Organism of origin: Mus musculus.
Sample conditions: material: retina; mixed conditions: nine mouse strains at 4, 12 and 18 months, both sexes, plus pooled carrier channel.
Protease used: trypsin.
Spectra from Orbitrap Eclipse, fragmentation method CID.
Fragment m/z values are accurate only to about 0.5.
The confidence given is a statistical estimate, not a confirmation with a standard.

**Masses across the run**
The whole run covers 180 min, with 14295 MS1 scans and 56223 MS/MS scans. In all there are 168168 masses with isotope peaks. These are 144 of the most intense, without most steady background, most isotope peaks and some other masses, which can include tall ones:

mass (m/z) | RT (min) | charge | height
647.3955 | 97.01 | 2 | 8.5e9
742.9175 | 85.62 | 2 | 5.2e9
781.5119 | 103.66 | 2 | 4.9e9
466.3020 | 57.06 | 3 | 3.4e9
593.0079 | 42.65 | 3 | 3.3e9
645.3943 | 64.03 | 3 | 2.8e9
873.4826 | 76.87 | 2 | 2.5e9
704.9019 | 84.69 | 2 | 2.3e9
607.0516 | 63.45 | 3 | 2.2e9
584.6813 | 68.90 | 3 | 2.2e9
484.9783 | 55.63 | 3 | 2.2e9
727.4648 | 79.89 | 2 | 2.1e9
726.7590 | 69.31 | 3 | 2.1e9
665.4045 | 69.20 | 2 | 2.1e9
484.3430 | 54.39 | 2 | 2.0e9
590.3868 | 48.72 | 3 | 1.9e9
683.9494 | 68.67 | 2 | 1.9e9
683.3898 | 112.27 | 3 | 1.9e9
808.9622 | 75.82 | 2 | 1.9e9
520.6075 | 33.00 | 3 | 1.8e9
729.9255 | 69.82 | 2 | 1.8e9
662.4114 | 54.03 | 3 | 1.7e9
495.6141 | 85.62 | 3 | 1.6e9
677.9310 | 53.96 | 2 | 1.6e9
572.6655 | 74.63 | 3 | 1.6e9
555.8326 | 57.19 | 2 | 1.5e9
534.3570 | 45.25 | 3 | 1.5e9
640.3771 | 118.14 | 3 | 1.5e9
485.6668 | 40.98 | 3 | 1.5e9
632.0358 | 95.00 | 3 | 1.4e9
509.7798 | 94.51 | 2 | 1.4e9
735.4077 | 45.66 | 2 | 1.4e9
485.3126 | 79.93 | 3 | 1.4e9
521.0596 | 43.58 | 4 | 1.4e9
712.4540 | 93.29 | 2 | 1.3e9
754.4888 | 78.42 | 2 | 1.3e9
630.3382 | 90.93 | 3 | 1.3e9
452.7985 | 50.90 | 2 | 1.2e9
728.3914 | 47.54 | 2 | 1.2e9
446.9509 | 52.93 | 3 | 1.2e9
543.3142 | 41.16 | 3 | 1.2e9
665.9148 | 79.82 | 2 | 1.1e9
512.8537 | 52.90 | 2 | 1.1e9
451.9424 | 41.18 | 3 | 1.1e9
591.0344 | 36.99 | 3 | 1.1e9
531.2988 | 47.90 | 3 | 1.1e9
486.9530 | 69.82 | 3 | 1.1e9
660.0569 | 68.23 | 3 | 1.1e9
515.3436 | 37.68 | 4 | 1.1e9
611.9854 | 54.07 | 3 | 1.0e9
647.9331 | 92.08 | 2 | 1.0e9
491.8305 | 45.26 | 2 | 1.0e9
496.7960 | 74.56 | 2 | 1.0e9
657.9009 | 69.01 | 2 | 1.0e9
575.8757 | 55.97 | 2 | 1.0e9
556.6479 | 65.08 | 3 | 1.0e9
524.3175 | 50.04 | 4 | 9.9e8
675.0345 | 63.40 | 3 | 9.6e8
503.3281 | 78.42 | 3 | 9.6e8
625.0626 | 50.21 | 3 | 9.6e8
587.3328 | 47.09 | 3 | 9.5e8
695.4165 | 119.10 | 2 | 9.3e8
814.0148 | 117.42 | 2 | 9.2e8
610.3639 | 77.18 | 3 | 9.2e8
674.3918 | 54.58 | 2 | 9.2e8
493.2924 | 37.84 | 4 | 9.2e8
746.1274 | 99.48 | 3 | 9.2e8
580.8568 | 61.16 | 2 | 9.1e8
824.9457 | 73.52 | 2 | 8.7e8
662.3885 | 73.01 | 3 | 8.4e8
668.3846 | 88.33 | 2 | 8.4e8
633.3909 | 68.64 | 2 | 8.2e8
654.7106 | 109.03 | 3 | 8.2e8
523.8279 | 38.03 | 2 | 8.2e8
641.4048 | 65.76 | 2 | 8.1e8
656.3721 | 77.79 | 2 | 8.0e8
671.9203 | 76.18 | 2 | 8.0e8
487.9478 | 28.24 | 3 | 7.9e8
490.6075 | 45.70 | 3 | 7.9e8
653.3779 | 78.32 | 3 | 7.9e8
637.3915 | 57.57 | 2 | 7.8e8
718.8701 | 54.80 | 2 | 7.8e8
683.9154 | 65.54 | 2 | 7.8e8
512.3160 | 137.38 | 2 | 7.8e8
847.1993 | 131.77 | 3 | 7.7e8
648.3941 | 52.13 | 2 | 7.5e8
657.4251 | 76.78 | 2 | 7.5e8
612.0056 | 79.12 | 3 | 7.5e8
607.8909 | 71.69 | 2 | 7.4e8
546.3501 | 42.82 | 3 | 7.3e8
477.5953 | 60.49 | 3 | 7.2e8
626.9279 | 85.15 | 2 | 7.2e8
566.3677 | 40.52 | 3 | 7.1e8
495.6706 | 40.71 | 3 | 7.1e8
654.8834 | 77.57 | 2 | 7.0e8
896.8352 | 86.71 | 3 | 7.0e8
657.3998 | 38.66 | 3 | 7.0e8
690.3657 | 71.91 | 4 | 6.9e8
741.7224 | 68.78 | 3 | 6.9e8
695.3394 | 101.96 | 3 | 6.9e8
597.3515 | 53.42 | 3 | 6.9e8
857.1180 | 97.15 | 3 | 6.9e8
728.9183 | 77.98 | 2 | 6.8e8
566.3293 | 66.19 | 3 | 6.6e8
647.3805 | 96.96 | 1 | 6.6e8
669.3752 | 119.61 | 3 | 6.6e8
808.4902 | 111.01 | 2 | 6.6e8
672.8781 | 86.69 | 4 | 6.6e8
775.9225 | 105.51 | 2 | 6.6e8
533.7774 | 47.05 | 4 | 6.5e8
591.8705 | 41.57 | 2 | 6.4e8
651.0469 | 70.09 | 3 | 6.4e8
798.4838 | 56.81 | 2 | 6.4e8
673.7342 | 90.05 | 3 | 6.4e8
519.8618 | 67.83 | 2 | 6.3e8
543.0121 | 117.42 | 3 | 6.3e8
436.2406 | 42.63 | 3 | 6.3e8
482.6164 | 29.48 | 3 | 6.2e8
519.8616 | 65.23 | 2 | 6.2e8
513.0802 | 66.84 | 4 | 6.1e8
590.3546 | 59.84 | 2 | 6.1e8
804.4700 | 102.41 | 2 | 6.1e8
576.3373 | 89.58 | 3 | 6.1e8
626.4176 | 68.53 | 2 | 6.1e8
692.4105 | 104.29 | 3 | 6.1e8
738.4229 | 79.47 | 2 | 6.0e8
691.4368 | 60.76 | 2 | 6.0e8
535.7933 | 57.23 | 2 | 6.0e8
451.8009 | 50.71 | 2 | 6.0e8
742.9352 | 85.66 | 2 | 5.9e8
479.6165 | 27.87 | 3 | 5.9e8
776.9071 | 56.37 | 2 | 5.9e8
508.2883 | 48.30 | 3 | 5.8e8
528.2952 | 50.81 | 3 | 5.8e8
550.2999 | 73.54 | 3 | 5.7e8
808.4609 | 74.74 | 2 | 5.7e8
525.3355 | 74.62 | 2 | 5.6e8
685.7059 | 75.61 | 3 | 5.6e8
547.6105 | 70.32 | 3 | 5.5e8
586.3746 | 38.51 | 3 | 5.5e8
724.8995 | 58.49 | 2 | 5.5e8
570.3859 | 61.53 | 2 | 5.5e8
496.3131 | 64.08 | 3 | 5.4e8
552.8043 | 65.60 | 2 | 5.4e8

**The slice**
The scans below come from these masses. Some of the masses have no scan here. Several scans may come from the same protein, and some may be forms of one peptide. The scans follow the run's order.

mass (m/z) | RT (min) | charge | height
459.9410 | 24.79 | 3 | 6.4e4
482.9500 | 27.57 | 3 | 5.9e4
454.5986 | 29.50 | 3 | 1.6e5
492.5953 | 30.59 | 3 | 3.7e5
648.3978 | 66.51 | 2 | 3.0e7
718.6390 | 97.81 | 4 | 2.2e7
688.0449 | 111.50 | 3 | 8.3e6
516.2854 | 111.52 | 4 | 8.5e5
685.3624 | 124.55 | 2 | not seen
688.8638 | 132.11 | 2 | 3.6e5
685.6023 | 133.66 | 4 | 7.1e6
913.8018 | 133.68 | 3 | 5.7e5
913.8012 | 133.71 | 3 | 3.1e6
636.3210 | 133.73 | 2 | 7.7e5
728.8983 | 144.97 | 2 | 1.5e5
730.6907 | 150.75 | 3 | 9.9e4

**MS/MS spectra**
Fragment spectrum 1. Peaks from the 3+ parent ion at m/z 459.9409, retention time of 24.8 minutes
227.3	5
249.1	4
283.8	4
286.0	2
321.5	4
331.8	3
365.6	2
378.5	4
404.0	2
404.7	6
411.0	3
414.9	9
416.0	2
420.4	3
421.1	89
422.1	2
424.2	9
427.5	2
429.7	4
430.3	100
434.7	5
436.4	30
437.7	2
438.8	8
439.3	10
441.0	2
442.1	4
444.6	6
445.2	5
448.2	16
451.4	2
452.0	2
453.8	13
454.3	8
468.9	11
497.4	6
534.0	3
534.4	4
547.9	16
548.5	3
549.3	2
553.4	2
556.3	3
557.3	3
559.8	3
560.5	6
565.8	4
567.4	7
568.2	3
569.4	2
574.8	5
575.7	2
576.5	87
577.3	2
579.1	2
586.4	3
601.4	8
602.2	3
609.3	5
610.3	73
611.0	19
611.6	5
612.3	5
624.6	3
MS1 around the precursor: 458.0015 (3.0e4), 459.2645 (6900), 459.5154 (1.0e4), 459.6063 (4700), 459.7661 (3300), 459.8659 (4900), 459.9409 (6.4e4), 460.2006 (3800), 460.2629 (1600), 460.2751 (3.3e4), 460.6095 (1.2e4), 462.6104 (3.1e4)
Ions assigned: 430.3 b7+++, 576.5 b6++, 547.9 b5++, 468.9 b3++, 454.3 parent-H2O+++, 442.1 y5
Proposed sequence: (tmtpro)-K(tmtpro)AQGTGHA [0.95]

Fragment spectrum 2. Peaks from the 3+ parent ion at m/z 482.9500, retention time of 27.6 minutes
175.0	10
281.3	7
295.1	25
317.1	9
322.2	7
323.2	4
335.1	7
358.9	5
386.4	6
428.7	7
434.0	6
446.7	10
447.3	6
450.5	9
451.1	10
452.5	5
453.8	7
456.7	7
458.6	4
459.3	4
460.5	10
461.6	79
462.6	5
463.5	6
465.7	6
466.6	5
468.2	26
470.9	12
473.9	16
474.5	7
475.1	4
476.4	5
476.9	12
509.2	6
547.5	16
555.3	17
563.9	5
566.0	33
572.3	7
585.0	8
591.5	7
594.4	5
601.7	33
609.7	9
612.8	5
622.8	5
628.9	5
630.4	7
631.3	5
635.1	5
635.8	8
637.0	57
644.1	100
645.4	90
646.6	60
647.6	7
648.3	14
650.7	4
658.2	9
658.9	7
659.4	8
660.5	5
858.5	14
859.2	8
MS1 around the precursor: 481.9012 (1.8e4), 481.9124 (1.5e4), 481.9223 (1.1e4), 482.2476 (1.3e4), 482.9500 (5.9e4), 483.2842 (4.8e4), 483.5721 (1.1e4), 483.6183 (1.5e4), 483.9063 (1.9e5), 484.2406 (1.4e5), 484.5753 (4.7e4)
Ions assigned: 637.0 b9++, 566.0 b7++, 601.7 b8++, 295.1 b2++, 547.5 y5, 648.3 y6, 858.5 y8, 476.9 parent-H2O+++, 451.1 b5++, 175.0 y1, 317.1 y3
Proposed sequence: (tmtpro)-QRPLTTEAAR [0.99]

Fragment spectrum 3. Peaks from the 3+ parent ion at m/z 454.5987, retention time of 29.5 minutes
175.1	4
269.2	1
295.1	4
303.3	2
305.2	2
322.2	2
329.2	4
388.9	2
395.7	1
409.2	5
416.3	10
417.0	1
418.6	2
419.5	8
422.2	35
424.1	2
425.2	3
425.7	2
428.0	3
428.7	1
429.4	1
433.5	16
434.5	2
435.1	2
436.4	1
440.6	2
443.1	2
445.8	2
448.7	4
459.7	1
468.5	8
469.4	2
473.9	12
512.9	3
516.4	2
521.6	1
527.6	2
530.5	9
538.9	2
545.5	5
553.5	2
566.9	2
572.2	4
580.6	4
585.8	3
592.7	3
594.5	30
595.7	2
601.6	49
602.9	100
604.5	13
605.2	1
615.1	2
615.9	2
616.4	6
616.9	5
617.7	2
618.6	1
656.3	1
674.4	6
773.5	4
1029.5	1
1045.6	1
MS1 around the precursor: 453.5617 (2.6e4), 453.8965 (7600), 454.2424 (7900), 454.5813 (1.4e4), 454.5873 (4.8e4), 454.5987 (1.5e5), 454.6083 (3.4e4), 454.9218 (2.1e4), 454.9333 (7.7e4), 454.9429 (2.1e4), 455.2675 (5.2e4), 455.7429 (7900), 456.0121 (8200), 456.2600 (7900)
Ions assigned: 594.5 b7++, 433.5 b1, 473.9 b5++, 416.3 y3, 530.5 b6++, 674.4 y5, 409.2 b4++, 175.1 y1, 773.5 y6, 434.5 b1 iso1
Proposed sequence: (tmtpro)-QRVEELQR [0.95] or (tmtpro)-QRVEEQLR [0.05]
The evidence is split between these peptides.

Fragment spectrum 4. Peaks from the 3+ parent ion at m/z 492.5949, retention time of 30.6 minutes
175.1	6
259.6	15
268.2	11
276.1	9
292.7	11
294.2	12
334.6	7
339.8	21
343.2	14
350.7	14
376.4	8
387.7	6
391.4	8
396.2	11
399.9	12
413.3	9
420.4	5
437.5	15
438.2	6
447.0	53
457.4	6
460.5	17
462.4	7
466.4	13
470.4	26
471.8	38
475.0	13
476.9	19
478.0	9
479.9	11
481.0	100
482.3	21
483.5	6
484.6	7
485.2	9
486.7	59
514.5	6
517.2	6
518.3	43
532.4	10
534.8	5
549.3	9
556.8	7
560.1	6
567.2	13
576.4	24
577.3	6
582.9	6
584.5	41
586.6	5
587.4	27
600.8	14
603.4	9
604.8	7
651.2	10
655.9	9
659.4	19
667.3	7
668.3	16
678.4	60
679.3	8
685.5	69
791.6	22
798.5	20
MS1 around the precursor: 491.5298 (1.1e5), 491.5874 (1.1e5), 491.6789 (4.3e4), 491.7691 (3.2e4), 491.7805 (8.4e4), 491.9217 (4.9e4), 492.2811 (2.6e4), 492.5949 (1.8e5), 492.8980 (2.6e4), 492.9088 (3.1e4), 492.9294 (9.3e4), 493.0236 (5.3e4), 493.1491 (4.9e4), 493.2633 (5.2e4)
Ions assigned: 685.5 y6, 678.4 b4, 486.7 parent-H2O+++, 447.0 b6++, 518.3 b3, 584.5 y5, 470.4 y4, 791.6 b5, 798.5 y7, 343.2 y6++, 600.8 b9++, 399.9 y7++, 479.9 y8++, 292.7 y5++, 396.2 b5++ or y3-NH3, 532.4 b8++, 413.3 y3, 276.1 y2, 679.3 b4 iso1, 376.4 b1, 175.1 y1
Proposed sequence: (tmtpro)-AAAC(cam)LTNGHTR [0.99]

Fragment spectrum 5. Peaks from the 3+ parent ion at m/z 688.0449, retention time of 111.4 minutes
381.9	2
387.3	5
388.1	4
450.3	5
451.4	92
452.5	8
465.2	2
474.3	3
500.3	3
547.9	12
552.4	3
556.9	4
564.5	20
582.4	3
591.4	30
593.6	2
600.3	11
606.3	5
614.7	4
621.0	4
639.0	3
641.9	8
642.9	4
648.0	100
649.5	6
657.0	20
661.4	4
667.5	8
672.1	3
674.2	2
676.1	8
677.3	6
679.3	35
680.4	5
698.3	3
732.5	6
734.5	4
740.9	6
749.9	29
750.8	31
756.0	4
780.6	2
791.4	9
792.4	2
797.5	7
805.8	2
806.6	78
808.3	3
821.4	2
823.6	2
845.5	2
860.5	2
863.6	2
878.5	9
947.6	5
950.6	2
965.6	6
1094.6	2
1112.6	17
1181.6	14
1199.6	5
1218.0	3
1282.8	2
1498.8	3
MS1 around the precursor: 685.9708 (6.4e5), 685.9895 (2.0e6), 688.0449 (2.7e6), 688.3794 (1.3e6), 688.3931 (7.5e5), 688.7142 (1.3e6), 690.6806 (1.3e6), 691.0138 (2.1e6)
Ions assigned: 648.0 b9-H2O++, 451.4 y1, 806.6 b12++, 679.3 y3, 750.8 y11++, 591.4 b8-H2O++, 749.9 b11++, 564.5 y2, 657.0 b9++, 1112.6 b7, 1181.6 b8-H2O, 547.9 b7-H2O++, 600.3 b8++, 878.5 b5, 791.4 b4, 452.5 y1 iso1, 965.6 b6, 732.5 y4-H2O, 1199.6 b8, 680.4 y3 iso1, 556.9 b7++, 1498.8 b11, 845.5 y5-H2O, 863.6 y5, 950.6 y6, 792.4 b4 iso1, 1094.6 b7-H2O, 860.5 b5-H2O
Proposed sequence: (tmtpro)-EEDLSSFSIADLK(tmtpro) [0.99]

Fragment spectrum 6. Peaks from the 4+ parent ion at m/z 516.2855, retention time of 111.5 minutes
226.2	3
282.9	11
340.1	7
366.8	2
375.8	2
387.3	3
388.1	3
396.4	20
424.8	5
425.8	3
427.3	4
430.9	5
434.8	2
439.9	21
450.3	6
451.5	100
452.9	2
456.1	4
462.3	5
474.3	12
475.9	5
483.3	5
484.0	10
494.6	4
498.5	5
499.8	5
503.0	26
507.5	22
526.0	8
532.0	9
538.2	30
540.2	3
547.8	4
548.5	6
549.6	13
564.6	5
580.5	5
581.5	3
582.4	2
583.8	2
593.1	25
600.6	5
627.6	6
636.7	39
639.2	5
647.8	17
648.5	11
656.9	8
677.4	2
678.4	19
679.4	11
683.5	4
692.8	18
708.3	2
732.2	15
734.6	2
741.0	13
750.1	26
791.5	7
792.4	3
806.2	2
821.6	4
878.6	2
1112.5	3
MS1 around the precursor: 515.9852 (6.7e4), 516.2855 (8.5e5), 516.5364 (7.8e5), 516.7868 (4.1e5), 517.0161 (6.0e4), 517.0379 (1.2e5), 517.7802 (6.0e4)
The same neutral mass as scan 5, in a different charge state and at about the same time. Recurring here: scan 5's b4, b5, b7, b9++, b11++, y1 and y2.
Ions assigned: 451.5 y1, 636.7 y9++, 750.1 b11++, 593.1 y8++, 439.9 b5++, 396.4 b4++, 678.4 b3, 692.8 b10++ or y10++, 647.8 b9-H2O++, 549.6 y7++, 741.0 b11-H2O++, 474.3 b6-H2O++, 282.9 y2++, 656.9 b9++, 791.5 b4, 564.6 y2, 475.9 y6++, 483.3 b6++, 1112.5 b7, 792.4 b4 iso1, 878.6 b5
Proposed sequence: (tmtpro)-EEDLSSFSIADLK(tmtpro) [0.99]

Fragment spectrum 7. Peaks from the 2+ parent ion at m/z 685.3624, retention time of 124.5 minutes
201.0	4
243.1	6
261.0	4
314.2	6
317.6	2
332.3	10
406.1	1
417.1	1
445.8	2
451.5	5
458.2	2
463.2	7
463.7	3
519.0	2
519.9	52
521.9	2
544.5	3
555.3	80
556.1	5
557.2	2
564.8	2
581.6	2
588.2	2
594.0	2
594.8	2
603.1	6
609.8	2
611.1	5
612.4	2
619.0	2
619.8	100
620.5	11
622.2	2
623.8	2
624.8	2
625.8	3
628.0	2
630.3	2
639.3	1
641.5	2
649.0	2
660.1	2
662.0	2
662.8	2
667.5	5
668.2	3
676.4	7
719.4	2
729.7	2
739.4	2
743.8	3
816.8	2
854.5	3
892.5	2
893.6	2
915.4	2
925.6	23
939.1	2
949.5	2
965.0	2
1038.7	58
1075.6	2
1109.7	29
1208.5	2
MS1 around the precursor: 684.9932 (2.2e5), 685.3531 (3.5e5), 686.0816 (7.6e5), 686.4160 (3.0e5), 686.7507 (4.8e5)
Ions assigned: 1038.7 b7, 1109.7 b8, 925.6 b6, 332.3 y3, 676.4 parent-H2O++, 854.5 b5, 893.6 y8, 739.4 b4
Proposed sequence: (tmtpro)-TAFDDAIAEL [0.99]

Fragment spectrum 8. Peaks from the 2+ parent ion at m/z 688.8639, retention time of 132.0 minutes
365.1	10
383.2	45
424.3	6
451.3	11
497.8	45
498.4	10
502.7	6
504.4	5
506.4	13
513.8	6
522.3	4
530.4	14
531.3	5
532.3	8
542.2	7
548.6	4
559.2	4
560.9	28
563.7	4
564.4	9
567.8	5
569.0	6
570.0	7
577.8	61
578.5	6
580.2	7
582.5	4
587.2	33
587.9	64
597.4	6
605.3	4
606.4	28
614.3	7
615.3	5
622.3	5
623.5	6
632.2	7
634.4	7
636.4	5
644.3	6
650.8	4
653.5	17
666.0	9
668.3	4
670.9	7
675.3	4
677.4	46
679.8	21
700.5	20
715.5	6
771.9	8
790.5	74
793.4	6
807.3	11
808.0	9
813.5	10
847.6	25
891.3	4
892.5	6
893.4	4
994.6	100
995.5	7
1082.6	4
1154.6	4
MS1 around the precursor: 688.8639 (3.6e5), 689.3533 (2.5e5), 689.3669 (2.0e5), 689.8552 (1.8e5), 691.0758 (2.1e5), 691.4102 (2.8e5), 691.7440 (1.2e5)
Ions assigned: 994.6 b7, 790.5 b5, 677.4 b4, 383.2 y3, 587.2 y5, 847.6 b6, 679.8 parent-H2O++, 700.5 y6, 530.4 y4, 813.5 y7, 365.1 y3-H2O, 564.4 b3, 995.5 b7 iso1, 531.3 y4 iso1, 1154.6 b8
Proposed sequence: (tmtpro)-TSALLGFC(cam)GF [0.99]

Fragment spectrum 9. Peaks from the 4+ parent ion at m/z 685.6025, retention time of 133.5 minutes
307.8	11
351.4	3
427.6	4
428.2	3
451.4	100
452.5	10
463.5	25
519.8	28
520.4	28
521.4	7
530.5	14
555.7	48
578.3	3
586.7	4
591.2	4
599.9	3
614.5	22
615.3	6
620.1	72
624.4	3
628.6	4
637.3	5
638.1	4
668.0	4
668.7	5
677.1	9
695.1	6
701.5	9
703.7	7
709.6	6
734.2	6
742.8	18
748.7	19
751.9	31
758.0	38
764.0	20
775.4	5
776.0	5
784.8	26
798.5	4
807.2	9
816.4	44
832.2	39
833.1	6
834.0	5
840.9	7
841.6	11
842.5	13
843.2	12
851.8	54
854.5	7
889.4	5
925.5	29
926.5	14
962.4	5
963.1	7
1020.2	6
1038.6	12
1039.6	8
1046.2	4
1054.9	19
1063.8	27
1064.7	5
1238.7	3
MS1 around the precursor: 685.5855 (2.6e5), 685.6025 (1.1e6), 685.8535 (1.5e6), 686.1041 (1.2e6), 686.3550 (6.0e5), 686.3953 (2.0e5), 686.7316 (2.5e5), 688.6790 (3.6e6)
Compared with scan 7, the neutral mass is about 1369.67 Da heavier. The peaks in common include that scan's b5, b6 and b7.
Ions assigned: 451.4 y1, 620.1 b9++, 851.8 y12++, 816.4 y4, 832.2 b13-H2O++, 751.9 y10++, 925.5 b6, 519.8 b7++, 1063.8 b17++, 784.8 b12++, 463.5 b6++, 614.5 y2, 530.5 y6++, 926.5 b6 iso1, 842.5 y12-H2O++, 1038.6 b7, 307.8 y2++, 452.5 y1 iso1, 701.5 y3, 1039.6 b7 iso1, 840.9 b13++, 854.5 b5, 695.1 y9++, 1020.2 b16++, 615.3 y2 iso1, 734.2 b11++, 637.3 y8++, 962.4 b15++, 775.4 b12-H2O++, 798.5 y4-H2O, 624.4 b3, 1238.7 b9, 351.4 y3++
Proposed sequence: (tmtpro)-TAFDDAIAELDTLNEDSYK(tmtpro) [0.99]

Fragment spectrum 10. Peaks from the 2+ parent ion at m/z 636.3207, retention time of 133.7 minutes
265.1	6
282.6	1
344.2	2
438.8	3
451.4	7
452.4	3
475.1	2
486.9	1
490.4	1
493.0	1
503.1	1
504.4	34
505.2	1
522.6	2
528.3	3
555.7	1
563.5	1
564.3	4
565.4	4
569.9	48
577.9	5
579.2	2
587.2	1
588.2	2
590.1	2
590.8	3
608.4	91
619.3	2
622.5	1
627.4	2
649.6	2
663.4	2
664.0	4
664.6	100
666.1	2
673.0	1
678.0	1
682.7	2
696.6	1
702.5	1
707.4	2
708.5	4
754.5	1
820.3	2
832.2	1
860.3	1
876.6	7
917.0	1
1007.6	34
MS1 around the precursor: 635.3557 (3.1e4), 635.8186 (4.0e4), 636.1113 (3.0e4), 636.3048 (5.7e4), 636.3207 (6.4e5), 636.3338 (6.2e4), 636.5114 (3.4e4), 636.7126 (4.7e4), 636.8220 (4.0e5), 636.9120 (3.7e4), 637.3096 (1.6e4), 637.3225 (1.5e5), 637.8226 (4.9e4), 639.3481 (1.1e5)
Ions assigned: 664.6 b3, 608.4 y5, 1007.6 b6, 876.6 b5, 265.1 y2, 707.4 y6, 820.3 y7, 590.1 y5-H2O, 627.4 parent-H2O++
Proposed sequence: (tmtpro)-FLVPDMMD [0.99]

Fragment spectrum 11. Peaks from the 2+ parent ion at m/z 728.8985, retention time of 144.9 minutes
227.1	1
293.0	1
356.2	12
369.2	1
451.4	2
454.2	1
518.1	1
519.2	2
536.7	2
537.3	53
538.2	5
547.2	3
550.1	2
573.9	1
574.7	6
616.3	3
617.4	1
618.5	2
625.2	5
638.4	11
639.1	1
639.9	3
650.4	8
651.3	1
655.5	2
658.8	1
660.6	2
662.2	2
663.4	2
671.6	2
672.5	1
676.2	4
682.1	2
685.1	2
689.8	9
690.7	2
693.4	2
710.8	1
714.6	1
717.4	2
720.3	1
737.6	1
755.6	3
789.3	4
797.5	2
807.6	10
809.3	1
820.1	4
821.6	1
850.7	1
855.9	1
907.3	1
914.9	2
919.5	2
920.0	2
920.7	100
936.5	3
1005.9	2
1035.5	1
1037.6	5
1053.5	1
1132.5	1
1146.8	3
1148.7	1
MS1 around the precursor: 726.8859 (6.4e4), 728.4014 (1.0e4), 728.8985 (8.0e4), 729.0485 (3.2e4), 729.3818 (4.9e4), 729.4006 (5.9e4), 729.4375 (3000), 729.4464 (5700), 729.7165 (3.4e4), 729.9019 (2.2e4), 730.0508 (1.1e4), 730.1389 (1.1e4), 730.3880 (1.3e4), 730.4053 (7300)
Ions assigned: 920.7 b5, 537.3 y4, 807.6 b4, 650.4 y5, 538.2 y4 iso1, 1146.8 b7, 651.3 y5 iso1
Proposed sequence: (tmtpro)-LELFLPEEY [0.99]

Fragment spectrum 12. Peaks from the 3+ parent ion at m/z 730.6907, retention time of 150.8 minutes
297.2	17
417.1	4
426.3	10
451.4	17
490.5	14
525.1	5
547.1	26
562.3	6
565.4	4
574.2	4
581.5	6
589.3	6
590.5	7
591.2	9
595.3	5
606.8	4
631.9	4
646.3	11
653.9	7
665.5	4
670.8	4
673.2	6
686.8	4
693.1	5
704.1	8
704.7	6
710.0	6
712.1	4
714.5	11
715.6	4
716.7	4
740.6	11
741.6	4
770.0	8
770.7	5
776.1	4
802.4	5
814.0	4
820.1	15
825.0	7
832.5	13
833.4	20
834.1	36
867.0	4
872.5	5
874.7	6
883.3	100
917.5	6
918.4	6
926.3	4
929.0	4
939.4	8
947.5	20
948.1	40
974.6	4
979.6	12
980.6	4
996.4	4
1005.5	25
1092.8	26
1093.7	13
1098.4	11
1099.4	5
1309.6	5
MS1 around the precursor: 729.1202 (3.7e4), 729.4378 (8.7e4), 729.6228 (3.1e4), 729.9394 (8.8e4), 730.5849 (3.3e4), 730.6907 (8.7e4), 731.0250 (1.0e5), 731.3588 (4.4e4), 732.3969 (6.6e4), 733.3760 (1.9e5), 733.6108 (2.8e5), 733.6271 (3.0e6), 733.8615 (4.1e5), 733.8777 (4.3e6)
Ions assigned: 883.3 b13++, 547.1 b7++, 1092.8 b7, 947.5 b14++, 833.4 b12++, 297.2 y2, 490.5 b6++, 832.5 b5, 1093.7 b7 iso1, 979.6 b6, 646.3 b3 or b9-H2O++, 740.6 b11++, 1098.4 y9, 426.3 y3, 590.5 b8++, 1099.4 y9 iso1, 525.1 y4, 980.6 b6 iso1, 712.1 b10++
Proposed sequence: (tmtpro)-EVIDAFISENGWVEDY [0.90]

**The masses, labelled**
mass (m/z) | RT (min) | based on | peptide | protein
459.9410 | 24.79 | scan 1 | (tmtpro)-K(tmtpro)AQGTGHA | Guk1
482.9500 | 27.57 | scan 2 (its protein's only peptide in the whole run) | (tmtpro)-QRPLTTEAAR | Prr36 (rests on one peptide)
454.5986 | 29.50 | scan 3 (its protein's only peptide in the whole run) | (tmtpro)-QRVEELQR | Osbpl6 (rests on one peptide)
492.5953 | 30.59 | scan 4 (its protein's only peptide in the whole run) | (tmtpro)-AAAC(cam)LTNGHTR | Cers4 (rests on one peptide)
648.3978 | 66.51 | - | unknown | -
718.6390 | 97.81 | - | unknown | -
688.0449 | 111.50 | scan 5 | (tmtpro)-EEDLSSFSIADLK(tmtpro) | Lta4h
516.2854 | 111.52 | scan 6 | (tmtpro)-EEDLSSFSIADLK(tmtpro) | Lta4h
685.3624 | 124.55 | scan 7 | (tmtpro)-TAFDDAIAEL | Ywhag
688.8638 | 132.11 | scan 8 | (tmtpro)-TSALLGFC(cam)GF | Alg10b
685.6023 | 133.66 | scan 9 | (tmtpro)-TAFDDAIAELDTLNEDSYK(tmtpro) | Ywhag
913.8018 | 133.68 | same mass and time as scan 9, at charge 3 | (tmtpro)-TAFDDAIAELDTLNEDSYK(tmtpro) | Ywhag
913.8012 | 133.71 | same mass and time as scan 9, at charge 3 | (tmtpro)-TAFDDAIAELDTLNEDSYK(tmtpro) | Ywhag
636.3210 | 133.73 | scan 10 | (tmtpro)-FLVPDMMD | Khdrbs1
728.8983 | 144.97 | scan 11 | (tmtpro)-LELFLPEEY | Ube2n
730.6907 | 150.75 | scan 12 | (tmtpro)-EVIDAFISENGWVEDY | Stub1

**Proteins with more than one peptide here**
- Scans 7 and 9: 2 peptides of 14-3-3 protein gamma (Ywhag, P61982). These scans cover residues 199-217 of its 247 residues.